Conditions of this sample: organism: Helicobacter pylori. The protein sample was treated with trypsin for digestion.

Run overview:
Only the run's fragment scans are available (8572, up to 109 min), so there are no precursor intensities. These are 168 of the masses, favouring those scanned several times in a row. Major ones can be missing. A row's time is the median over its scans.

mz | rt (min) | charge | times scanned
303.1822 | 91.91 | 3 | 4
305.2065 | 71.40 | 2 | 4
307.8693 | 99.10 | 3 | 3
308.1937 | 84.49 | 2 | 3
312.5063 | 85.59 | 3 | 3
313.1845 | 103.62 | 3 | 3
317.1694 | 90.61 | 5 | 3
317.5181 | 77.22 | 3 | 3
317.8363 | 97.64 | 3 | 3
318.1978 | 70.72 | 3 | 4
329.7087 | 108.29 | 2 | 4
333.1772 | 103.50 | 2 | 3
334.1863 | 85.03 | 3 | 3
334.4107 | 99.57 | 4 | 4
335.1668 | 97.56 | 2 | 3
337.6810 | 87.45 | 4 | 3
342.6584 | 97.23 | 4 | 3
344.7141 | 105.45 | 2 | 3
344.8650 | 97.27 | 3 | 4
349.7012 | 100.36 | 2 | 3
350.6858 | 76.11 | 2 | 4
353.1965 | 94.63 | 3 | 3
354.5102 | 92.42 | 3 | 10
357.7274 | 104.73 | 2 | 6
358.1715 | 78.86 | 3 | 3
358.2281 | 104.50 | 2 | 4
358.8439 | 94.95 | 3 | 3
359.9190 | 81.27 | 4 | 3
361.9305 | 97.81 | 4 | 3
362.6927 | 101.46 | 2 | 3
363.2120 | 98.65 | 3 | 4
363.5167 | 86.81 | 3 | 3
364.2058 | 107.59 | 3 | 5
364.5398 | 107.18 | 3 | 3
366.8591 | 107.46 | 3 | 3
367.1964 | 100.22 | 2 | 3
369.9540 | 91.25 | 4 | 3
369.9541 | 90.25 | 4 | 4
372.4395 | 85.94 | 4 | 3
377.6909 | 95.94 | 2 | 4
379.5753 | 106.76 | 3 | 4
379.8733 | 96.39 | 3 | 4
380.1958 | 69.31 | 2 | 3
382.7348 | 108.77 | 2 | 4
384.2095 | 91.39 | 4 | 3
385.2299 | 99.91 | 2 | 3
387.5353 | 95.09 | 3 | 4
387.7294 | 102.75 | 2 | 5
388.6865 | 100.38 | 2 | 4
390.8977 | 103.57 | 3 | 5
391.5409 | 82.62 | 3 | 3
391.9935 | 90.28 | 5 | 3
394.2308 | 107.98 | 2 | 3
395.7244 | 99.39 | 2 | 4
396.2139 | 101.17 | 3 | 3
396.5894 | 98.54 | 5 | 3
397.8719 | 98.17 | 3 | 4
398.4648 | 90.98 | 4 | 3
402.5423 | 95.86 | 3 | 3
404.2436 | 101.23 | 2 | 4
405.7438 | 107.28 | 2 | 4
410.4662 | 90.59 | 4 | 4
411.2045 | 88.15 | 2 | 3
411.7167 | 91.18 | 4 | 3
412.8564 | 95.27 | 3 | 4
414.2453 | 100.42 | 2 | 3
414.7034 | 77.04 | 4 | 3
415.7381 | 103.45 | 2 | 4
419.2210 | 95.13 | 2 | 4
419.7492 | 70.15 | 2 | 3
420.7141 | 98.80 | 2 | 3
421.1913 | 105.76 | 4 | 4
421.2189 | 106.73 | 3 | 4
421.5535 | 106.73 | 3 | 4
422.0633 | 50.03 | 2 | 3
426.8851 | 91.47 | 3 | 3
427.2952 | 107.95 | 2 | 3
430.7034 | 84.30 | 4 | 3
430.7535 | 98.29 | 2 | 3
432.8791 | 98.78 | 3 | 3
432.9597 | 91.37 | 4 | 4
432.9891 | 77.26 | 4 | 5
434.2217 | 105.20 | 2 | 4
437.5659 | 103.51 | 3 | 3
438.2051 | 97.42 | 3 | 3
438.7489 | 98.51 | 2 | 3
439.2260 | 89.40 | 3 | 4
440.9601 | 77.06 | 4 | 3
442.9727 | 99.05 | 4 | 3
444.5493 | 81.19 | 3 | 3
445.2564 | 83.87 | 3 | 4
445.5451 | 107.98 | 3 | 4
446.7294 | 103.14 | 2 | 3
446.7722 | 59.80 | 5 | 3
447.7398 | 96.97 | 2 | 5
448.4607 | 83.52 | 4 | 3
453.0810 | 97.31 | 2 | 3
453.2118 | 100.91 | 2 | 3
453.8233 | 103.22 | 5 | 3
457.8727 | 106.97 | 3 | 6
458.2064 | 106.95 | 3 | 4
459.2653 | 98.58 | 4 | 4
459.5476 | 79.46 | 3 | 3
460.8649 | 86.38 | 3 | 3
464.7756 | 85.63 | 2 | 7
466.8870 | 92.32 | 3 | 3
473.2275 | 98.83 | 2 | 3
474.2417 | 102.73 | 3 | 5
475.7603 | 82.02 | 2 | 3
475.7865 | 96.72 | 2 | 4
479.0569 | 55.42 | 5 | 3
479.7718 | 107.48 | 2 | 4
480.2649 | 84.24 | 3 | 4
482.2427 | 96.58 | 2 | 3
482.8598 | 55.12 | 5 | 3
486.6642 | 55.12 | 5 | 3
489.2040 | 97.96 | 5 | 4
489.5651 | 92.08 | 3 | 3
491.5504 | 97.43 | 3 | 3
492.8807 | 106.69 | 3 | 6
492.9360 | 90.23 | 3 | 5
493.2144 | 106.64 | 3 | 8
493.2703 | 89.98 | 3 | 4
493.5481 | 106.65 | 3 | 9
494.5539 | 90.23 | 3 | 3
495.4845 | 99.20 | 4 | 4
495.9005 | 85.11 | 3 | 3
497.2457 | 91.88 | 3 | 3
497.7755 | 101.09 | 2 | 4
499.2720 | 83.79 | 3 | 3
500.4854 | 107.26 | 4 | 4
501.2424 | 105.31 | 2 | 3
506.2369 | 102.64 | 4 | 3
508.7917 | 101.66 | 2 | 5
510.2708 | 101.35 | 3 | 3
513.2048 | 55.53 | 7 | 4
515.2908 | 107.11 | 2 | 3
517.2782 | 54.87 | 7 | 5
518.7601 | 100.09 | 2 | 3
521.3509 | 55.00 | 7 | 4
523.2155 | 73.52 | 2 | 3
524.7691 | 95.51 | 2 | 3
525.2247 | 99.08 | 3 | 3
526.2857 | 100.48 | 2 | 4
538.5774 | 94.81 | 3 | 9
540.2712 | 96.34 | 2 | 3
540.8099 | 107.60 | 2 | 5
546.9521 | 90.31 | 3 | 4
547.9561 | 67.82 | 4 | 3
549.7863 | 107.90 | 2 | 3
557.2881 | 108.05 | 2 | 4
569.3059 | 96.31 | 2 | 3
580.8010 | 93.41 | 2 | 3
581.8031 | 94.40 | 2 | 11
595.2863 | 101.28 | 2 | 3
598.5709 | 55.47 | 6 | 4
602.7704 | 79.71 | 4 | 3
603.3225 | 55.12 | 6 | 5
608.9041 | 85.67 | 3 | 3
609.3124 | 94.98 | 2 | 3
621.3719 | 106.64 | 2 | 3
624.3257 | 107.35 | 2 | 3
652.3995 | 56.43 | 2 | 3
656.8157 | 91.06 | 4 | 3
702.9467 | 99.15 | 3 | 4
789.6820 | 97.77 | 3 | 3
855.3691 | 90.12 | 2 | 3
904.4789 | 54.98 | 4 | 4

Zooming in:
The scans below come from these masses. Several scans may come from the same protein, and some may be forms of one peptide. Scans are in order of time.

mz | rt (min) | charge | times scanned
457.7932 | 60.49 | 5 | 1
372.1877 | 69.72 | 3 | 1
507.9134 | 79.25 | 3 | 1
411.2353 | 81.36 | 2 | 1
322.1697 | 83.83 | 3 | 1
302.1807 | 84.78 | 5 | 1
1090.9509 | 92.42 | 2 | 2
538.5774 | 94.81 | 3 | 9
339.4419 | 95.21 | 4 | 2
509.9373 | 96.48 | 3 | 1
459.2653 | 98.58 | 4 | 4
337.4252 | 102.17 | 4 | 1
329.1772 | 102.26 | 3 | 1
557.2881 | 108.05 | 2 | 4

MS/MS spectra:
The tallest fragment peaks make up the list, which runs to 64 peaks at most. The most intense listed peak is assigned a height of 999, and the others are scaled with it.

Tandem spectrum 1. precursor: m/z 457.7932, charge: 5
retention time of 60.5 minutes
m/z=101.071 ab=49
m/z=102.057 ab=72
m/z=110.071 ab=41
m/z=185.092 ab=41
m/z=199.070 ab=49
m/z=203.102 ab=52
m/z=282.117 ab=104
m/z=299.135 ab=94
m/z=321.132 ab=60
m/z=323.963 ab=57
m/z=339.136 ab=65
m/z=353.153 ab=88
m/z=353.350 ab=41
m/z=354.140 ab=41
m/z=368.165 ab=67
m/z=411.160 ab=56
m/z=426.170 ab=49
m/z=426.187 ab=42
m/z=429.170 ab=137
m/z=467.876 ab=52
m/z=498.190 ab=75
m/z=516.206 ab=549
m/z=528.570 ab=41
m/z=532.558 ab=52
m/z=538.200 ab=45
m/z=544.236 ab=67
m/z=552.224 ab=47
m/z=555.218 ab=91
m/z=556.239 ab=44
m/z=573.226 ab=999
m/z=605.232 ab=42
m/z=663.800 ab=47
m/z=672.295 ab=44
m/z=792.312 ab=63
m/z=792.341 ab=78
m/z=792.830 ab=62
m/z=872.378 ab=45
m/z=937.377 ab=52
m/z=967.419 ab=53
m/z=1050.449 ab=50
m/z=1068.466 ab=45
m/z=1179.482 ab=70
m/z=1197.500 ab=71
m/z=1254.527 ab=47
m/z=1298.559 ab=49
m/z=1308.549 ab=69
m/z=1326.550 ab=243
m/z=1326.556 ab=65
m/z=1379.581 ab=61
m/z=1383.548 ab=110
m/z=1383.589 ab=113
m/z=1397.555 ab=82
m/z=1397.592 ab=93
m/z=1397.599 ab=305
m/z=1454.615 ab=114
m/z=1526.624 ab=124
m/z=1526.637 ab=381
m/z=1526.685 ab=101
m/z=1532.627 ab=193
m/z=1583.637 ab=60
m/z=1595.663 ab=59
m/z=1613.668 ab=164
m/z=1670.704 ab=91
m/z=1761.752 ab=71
Labelled peaks: imm(E) at 102.057 | imm(H) at 110.071 | a2 at 203.102 | int SH(cam) at 282.117 | b3 at 368.165 | y3-H2O at 411.160 | int GSH(cam)S at 426.170 | y3 at 429.170 | y4-H2O at 498.190 | y4 at 516.206 | y5-H2O at 555.218 | y5 at 573.226 | y6 at 672.295 | b8 at 967.419 | b9-H2O at 1050.449 | b9 at 1068.466 | b10-H2O at 1179.482 | b10 at 1197.500 | a11 at 1298.559 | b11-H2O at 1308.549 | b11 at 1326.550 | b12-H2O at 1379.581 | b12 at 1397.592 | b13 at 1526.624 | b14-H2O at 1595.663 | b14 at 1613.668
Proposed sequence: TEHTHSHHTEEAESVGSH(cam)SE, probability 0.60; TEHTHSHHTEEAESVGSHSE(cam), probability 0.15
Same sequence; the site is what is uncertain.
From: Small ribosomal subunit protein bS6 (rpsF, P56013), if the peptide is right

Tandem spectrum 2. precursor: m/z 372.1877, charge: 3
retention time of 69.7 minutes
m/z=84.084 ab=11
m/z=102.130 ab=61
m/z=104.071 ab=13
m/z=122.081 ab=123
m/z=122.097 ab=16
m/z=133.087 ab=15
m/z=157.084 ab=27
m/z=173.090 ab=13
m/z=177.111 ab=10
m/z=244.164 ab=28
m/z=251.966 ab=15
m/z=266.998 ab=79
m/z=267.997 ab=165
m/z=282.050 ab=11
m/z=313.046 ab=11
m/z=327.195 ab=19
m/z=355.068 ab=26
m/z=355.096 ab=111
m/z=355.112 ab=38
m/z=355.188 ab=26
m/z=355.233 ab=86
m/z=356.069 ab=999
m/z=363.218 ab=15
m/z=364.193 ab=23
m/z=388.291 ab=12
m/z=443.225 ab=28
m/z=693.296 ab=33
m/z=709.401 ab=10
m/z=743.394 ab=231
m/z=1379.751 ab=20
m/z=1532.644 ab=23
Labelled peaks: no assignments
Proposed sequence: no confident match

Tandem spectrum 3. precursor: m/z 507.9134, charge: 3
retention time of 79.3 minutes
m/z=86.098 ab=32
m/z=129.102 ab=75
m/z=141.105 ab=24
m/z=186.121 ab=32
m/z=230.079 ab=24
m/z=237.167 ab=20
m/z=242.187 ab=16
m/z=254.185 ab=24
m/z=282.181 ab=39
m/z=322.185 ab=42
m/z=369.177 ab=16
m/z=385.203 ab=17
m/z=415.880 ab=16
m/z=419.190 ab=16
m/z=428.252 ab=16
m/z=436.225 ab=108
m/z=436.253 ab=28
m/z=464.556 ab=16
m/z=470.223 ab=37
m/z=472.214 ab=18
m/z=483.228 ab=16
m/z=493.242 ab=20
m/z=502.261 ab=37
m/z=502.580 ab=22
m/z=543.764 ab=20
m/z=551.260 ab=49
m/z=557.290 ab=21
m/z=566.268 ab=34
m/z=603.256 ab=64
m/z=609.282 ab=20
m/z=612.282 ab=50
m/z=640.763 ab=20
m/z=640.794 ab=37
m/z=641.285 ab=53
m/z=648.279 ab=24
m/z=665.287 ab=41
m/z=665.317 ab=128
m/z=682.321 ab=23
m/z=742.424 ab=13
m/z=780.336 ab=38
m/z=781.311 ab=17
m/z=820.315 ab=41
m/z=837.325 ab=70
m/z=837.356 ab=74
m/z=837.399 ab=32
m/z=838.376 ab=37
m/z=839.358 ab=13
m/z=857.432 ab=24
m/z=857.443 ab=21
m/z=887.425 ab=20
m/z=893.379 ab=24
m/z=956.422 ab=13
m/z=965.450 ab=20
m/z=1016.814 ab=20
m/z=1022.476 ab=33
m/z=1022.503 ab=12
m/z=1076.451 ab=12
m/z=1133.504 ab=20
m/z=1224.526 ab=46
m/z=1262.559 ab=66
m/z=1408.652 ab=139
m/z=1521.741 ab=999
Labelled peaks: imm(L/I) at 86.098 | b2-H2O++ at 141.105 | b2-NH3 at 282.181 | y2 at 322.185 | y7++ at 419.190 | b3 at 428.252 | y3 at 436.225 | y8++ at 483.228 | prec-NH3+++ at 502.261 | b9++ at 543.764 | y4 at 551.260 | b4 at 557.290 | y10-H2O++ at 603.256 | y10++ at 612.282 | y5-NH3 at 648.279 | y5 at 665.287 | b11-H2O++ at 665.317 | b6 at 742.424 | y6 at 780.336 | y7-NH3 at 820.315 | y7 at 837.356 | b7 at 857.432 | y8 at 965.450 | y9-H2O at 1076.451 | prec at 1521.741
Proposed sequence: (cam)-LKEEKGDNDNFR, probability 0.60; LKE(cam)EKGDNDNFR, probability 0.10; LK(cam)EEKGDNDNFR, probability 0.05
Same sequence; the site is what is uncertain.
From: Urease subunit beta (ureB, P69996), if the peptide is right

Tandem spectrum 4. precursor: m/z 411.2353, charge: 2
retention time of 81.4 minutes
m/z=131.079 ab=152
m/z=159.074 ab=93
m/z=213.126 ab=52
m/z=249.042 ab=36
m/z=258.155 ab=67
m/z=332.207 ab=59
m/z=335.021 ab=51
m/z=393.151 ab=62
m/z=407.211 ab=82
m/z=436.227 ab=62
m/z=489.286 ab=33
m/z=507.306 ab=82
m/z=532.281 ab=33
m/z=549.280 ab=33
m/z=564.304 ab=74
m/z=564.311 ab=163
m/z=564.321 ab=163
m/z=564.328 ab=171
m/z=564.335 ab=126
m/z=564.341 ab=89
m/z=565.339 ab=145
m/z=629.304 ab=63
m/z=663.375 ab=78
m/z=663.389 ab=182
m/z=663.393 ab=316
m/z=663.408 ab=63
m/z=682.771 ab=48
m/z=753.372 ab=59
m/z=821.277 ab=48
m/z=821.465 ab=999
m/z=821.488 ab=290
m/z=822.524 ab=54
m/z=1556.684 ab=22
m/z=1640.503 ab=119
Labelled peaks: a2 at 131.079 | b2 at 159.074 | y6++ at 332.207 | y4 at 507.306 | y5 at 564.328 | y6 at 663.393 | prec at 821.465
Proposed sequence: SAVGFGRK, probability 0.90
From: L-glutamate gamma-semialdehyde dehydrogenase (F7218_02085, A0A7K1NZN3)

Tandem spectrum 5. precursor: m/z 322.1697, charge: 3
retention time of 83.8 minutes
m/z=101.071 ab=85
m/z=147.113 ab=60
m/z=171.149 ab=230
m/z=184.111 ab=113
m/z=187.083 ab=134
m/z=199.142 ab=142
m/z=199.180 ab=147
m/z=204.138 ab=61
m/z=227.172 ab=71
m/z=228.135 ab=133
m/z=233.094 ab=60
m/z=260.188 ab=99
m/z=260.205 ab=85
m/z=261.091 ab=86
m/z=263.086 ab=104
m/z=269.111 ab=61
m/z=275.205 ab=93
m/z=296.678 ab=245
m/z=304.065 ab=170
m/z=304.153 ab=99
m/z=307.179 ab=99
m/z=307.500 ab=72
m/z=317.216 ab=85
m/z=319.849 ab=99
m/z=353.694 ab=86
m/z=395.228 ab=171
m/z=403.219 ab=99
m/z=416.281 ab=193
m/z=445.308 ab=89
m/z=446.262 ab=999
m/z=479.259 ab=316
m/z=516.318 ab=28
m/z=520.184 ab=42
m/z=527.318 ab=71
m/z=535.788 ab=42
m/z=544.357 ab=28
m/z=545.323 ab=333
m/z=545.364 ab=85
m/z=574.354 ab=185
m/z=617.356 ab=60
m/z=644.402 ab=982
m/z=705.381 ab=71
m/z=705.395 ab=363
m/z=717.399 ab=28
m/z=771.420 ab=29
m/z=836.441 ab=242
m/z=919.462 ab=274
Labelled peaks: a1 at 101.071 | y1 at 147.113 | y2 at 260.205 | y6 at 705.395 | y7 at 836.441
Proposed sequence: QMDAKMLK, probability 0.75; FELEEGLK, probability 0.05
Different peptides fit this precursor.
From: Uncharacterized protein (EGW01_06920, A0A3N5CWZ6), if the peptide is right

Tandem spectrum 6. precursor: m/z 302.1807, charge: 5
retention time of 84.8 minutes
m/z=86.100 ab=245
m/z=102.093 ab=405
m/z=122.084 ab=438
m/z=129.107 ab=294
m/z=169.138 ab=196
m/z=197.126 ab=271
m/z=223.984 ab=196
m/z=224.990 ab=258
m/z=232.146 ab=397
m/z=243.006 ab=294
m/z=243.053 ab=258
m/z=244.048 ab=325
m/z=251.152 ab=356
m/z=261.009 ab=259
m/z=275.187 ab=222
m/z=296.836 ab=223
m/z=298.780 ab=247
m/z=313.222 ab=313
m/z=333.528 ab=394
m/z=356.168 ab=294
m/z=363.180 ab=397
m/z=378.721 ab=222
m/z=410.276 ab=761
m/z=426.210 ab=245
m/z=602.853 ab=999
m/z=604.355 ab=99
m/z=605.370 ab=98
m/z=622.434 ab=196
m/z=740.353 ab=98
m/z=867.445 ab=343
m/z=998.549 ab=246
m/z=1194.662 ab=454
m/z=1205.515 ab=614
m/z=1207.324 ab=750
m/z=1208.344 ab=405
Labelled peaks: imm(L/I) at 86.100 | b4-NH3++ at 197.126 | prec-NH3^5 at 298.780 | b3 at 313.222 | y8+++ at 333.528 | y6++ at 378.721 | b4 at 410.276 | b11++ at 602.853 | b6 at 622.434 | y7-H2O at 867.445 | y8 at 998.549 | y10 at 1194.662
Proposed sequence: KIAPVIEQTSHKR, probability 0.90
From: Beta sliding clamp (dnaN, O25242)

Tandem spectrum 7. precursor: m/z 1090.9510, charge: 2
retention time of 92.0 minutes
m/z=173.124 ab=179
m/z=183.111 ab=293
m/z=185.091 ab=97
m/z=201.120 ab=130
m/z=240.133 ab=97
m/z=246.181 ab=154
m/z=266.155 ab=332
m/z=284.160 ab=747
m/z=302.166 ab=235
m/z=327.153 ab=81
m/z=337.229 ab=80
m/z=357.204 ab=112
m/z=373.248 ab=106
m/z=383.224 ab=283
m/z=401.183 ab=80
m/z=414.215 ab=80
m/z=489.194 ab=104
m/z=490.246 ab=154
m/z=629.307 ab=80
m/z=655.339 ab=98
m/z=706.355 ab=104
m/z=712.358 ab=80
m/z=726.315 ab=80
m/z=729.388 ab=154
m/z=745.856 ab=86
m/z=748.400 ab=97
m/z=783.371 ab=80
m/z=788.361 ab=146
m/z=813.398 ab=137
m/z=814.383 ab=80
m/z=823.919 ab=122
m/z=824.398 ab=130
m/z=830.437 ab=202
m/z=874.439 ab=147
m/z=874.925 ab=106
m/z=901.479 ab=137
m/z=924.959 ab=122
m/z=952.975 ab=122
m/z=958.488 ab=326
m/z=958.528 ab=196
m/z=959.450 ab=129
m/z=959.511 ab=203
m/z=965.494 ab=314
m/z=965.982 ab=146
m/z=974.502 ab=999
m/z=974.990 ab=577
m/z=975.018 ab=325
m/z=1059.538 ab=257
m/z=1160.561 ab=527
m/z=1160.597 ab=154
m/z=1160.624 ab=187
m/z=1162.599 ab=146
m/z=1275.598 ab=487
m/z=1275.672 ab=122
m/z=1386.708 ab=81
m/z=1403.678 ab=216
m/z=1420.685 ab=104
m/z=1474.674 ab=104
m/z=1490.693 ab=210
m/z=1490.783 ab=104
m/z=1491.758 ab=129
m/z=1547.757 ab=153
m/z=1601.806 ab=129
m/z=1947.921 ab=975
Labelled peaks: no assignments
Proposed sequence: no confident match

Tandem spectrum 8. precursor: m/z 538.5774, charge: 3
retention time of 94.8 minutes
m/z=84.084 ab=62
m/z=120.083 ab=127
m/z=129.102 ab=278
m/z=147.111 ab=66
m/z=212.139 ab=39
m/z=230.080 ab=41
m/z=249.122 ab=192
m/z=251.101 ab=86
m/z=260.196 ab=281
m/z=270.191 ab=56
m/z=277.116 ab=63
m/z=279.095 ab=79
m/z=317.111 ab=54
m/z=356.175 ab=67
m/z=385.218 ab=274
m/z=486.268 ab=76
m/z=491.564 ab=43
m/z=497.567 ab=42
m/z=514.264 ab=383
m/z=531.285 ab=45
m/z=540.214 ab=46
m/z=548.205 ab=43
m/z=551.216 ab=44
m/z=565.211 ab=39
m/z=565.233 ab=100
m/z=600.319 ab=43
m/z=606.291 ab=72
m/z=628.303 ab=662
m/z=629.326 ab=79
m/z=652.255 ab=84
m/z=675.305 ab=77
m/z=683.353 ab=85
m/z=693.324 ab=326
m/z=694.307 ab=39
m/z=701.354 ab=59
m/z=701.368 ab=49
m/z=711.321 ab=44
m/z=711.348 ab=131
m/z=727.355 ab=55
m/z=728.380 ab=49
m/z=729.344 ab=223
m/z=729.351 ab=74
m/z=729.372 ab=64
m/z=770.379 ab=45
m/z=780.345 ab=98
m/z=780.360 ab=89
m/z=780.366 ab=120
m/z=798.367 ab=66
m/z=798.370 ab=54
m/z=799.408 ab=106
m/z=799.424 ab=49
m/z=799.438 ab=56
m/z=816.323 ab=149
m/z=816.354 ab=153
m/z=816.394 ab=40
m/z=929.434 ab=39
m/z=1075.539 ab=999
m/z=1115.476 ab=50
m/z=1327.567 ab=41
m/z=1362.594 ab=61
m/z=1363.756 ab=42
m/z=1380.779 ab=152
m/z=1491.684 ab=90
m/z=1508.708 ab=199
Labelled peaks: imm(F) at 120.083 | y1-H2O at 129.102 | y1 at 147.111 | b4-NH3++ at 249.122 | b2 at 270.191 | int SDN at 317.111 | b6-H2O++ at 356.175 | b3 at 385.218 | a4 at 486.268 | b4 at 514.264 | int DNFM(cam) at 565.211 | b5 at 628.303 | y5-H2O at 693.324 | y5-NH3 at 694.307 | a6 at 701.354 | y5 at 711.321 | b6-H2O at 711.348 | b6 at 729.351 | y6-H2O at 780.345 | y6 at 798.367 | b7-H2O at 798.370 | b7 at 816.394 | b10-NH3 at 1115.476
Proposed sequence: RLDENTSSDNFM(cam)K, probability 0.60; RLDENTSSD(cam)NFMK, probability 0.15
Same sequence; the site is what is uncertain.
From: L-glutamate gamma-semialdehyde dehydrogenase (F7218_02085, A0A7K1NZN3), if the peptide is right

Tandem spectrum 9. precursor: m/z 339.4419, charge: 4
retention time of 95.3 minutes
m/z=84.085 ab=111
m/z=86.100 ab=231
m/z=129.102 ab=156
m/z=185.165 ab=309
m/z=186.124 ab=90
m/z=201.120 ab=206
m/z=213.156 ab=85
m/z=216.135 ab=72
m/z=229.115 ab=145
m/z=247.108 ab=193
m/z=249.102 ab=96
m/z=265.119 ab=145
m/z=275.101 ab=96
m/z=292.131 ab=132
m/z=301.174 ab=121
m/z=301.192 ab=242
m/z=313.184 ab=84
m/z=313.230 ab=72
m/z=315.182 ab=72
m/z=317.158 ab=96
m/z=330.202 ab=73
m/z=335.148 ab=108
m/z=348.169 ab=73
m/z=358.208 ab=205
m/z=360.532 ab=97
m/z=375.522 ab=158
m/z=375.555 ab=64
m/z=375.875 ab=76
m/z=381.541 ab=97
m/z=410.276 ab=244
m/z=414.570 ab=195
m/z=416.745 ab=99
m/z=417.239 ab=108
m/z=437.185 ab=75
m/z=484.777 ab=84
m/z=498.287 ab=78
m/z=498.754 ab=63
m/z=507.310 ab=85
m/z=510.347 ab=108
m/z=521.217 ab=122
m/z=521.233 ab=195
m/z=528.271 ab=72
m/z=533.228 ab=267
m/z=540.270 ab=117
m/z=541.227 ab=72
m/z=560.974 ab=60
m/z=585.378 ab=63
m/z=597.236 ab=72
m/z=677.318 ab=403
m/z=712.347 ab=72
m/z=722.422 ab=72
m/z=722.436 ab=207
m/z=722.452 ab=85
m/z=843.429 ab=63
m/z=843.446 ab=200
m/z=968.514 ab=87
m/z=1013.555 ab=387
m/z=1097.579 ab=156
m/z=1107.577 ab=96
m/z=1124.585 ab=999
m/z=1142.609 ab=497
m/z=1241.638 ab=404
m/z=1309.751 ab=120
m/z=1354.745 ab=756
Labelled peaks: imm(K-NH3) at 84.085 | a1 at 86.100 | y1-H2O at 129.102 | a2 at 185.165 | y2-H2O at 186.124 | b2 at 213.156 | y3 at 301.192 | y9+++ at 381.541 | y10+++ at 414.570 | y7-NH3++ at 417.239 | y5 at 585.378 | y6 at 722.436 | y8 at 1013.555 | y9-H2O at 1124.585 | y9 at 1142.609 | prec at 1354.745
Proposed sequence: IVEYQHVK(cam)PGK, probability 0.25; IVEYQH(cam)VKPGK, probability 0.10
Same sequence; the site is what is uncertain.
From: Elongation factor P (efp, P56004), if the peptide is right

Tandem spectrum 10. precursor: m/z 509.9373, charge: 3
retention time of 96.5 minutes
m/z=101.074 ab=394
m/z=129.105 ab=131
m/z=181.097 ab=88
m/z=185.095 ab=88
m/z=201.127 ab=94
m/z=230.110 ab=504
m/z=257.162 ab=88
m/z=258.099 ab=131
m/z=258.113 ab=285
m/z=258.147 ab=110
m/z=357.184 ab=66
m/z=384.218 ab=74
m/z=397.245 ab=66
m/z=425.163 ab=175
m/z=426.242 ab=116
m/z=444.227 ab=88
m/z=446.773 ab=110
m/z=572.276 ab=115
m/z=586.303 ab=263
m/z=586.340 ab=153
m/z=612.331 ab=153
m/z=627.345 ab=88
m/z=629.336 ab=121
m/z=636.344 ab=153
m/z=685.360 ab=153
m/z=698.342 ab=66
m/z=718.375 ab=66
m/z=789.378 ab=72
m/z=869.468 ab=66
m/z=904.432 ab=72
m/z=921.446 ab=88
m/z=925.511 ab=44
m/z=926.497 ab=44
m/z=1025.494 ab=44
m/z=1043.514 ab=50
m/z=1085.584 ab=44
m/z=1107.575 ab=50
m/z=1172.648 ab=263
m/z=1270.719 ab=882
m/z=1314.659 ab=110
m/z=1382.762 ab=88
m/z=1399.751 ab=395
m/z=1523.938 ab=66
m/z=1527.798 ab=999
Labelled peaks: a1 at 101.074 | y1-H2O at 129.105 | a2 at 230.110 | y2-H2O at 257.162 | b2 at 258.113 | y2-NH3 at 258.147 | b3 at 357.184 | b4 at 444.227 | y11++ at 586.303 | y5-NH3 at 612.331 | b12++ at 627.345 | y5 at 629.336 | y12 at 1270.719 | y13-NH3 at 1382.762 | y13 at 1399.751
Proposed sequence: (cam)-AEVSGGGRKPWAQK, probability 0.35
From: Large ribosomal subunit protein uL4 (rplD, P56032), if the peptide is right

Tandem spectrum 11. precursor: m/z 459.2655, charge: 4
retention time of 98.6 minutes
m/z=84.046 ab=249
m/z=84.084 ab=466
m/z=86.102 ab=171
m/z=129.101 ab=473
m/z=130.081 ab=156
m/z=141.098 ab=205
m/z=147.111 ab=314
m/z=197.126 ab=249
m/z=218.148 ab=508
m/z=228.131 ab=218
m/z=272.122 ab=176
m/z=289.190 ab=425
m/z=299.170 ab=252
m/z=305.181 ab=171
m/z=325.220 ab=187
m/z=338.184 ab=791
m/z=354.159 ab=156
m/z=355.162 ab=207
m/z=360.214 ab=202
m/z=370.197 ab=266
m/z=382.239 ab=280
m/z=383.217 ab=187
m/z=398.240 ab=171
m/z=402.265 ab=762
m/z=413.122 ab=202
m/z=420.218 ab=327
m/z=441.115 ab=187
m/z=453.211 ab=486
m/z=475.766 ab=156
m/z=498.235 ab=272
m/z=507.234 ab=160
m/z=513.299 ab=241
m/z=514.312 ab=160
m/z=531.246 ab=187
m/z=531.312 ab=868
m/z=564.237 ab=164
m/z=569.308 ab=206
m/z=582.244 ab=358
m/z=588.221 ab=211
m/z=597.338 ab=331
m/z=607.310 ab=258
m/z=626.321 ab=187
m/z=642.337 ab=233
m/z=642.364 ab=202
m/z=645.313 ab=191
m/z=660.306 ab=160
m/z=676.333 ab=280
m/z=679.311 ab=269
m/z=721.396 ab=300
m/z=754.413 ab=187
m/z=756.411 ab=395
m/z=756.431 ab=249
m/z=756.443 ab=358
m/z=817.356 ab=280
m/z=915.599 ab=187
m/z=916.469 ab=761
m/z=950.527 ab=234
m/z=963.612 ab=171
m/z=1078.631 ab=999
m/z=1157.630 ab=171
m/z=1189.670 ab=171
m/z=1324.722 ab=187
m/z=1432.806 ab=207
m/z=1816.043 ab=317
Labelled peaks: imm(E-H2O) at 84.046 | imm(K-NH3) at 84.084 | y1-H2O at 129.101 | y1-NH3 at 130.081 | y1 at 147.111 | y2 at 218.148 | y3 at 289.190 | int PVK at 325.220 | int PQE at 355.162 | b9+++ at 360.214 | y7-NH3++ at 370.197 | b3 at 382.239 | y4 at 402.265 | y5-H2O at 513.299 | y5 at 531.312 | y6-NH3 at 642.337 | y7 at 756.431 | b8 at 963.612 | b9 at 1078.631 | b10-H2O at 1157.630 | y12 at 1324.722 | b12 at 1432.806
Proposed sequence: (cam)-KPVKPVKEDPQELAAK, probability 0.45; KPVK(cam)PVKEDPQELAAK, probability 0.10; KPVKPVK(cam)EDPQELAAK, probability 0.05; K(cam)PVKPVKEDPQELAAK, probability 0.05
Same sequence; the site is what is uncertain.
From: Carboxyl-terminal protease (A0A6F8E842), if the peptide is right

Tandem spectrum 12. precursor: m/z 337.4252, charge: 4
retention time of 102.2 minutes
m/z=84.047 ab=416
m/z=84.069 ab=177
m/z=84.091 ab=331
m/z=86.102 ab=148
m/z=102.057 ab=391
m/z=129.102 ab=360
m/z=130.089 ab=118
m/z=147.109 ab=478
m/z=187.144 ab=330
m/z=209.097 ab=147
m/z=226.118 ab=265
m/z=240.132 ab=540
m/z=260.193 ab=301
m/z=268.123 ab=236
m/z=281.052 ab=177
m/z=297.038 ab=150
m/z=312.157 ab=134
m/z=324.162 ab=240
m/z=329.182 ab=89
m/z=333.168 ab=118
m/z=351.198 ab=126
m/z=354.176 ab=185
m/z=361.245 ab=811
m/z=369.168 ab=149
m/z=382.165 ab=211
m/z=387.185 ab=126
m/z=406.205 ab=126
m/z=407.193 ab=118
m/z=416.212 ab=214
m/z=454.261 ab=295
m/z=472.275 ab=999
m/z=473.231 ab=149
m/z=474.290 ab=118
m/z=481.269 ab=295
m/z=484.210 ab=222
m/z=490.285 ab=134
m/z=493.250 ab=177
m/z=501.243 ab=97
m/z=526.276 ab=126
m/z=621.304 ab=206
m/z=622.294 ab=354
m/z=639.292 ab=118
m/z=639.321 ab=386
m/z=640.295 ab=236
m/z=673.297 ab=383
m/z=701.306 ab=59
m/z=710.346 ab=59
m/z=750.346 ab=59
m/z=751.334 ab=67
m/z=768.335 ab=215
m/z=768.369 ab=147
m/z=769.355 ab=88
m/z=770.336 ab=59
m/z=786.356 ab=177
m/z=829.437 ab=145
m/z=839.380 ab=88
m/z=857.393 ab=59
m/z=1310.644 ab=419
Labelled peaks: a1 at 102.057 | y1-H2O at 129.102 | y1-NH3 at 130.089 | y1 at 147.109 | y2 at 260.193 | b3-H2O at 268.123 | prec-NH3++++ at 333.168 | y3 at 361.245 | int KEE-H2O at 369.168 | b4-H2O at 382.165 | int KEE at 387.185 | y4-H2O at 472.275 | y4 at 490.285 | b6-H2O at 639.321 | b6-NH3 at 640.295 | b7-H2O at 768.369 | b7-NH3 at 769.355 | b7 at 786.356 | b8-H2O at 839.380 | b8 at 857.393
Proposed sequence: EGVNKEEAETIK, probability 0.90
From: Large ribosomal subunit protein bL12 (rplL, P55834)

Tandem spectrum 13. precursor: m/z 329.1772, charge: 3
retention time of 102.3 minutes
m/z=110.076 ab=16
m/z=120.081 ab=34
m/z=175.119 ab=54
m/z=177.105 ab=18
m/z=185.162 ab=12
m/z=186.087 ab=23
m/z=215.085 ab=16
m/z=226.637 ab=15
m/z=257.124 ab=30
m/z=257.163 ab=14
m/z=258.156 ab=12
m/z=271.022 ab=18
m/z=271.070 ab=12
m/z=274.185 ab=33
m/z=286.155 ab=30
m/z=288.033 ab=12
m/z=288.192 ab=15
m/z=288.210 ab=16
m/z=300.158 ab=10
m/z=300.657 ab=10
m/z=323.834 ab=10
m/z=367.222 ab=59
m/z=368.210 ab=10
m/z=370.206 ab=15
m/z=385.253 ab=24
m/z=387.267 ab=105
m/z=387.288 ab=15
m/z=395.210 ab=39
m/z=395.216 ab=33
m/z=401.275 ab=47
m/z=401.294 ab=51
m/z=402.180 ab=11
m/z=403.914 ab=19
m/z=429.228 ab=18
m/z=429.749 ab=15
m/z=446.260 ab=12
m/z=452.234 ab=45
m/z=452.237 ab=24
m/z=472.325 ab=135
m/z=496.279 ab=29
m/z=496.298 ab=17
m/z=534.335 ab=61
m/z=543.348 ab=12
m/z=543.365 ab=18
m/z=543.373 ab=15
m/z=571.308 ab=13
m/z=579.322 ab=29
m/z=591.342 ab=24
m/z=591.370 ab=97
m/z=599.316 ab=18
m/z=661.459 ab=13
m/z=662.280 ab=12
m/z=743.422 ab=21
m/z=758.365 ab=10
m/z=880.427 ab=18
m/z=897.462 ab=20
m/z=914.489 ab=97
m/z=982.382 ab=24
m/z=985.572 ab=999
Labelled peaks: y1 at 175.119 | y2 at 288.210 | y3 at 385.253 | y7-NH3 at 880.427 | y7 at 897.462
Proposed sequence: SYYVSPLR as its M+1 isotope, probability 0.70
From: Toxin (F7218_05675, A0A7K1P1H8), if the peptide is right

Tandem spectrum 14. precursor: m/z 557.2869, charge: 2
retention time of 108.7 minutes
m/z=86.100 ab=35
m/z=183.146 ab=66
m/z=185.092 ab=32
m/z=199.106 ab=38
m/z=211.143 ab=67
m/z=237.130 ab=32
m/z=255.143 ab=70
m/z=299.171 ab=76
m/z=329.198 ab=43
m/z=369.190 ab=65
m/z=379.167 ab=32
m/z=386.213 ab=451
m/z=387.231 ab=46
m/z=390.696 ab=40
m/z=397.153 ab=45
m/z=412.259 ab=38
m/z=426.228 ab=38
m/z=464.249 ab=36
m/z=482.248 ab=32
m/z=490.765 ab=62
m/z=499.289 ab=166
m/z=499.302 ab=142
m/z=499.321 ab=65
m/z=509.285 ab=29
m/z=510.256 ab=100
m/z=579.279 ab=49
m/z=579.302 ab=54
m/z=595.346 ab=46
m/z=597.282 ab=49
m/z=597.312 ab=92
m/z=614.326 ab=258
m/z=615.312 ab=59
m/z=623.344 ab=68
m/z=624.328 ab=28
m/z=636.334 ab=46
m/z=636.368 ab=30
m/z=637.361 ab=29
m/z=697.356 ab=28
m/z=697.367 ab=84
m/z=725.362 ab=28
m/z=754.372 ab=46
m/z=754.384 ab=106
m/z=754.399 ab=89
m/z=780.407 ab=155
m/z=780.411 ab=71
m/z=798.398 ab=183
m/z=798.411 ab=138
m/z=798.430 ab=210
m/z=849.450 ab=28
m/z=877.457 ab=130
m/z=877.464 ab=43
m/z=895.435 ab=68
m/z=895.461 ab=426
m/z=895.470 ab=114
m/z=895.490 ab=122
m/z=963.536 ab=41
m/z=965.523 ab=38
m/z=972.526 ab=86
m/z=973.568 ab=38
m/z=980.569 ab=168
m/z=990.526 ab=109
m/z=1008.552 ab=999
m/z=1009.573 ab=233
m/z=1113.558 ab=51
Labelled peaks: a2 at 183.146 | b2 at 211.143 | y2-NH3 at 255.143 | y3 at 329.198 | y4-NH3 at 369.190 | y4 at 386.213 | b4-H2O at 482.248 | y5 at 499.302 | b5-H2O at 597.282 | y6-NH3 at 597.312 | y6 at 614.326 | prec at 1113.558
Proposed sequence: LPTM(cam)DIGGPR, probability 0.20; (cam)-LPTMDIGGPR, probability 0.15
Same sequence; the site is what is uncertain.
From: ABC transporter substrate-binding protein (HG562_07875, A0AAE7TS00), if the peptide is right

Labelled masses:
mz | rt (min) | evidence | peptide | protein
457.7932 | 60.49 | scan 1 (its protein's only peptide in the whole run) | TEHTHSHHTEEAESVGSH(cam)SE (uncertain) | rpsF, if the peptide is right (rests on one peptide)
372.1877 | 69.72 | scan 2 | unlabelled | -
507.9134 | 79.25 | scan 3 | (cam)-LKEEKGDNDNFR (uncertain) | ureB, if the peptide is right
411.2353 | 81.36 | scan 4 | SAVGFGRK | L-glutamate gamma-semialdehyde dehydrogenase (A0A7K1NZN3)
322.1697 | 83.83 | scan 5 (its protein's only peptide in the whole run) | QMDAKMLK (uncertain) | Uncharacterized protein (A0A3N5CWZ6), if the peptide is right (rests on one peptide)
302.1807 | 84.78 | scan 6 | KIAPVIEQTSHKR | dnaN
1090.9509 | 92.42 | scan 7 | unlabelled | -
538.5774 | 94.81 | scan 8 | RLDENTSSDNFM(cam)K (uncertain) | L-glutamate gamma-semialdehyde dehydrogenase (A0A7K1NZN3), if the peptide is right
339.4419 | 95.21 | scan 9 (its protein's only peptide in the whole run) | IVEYQHVK(cam)PGK (only a guess) | efp, if the peptide is right (rests on one peptide)
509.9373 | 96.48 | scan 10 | (cam)-AEVSGGGRKPWAQK (only a guess) | rplD, if the peptide is right
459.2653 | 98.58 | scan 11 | (cam)-KPVKPVKEDPQELAAK (only a guess) | Carboxyl-terminal protease (A0A6F8E842), if the peptide is right
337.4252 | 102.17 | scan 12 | EGVNKEEAETIK | rplL
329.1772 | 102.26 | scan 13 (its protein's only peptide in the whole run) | SYYVSPLR as its M+1 isotope (uncertain) | Toxin (A0A7K1P1H8), if the peptide is right (rests on one peptide)
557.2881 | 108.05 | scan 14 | LPTM(cam)DIGGPR (only a guess) | ABC transporter substrate-binding protein (A0AAE7TS00), if the peptide is right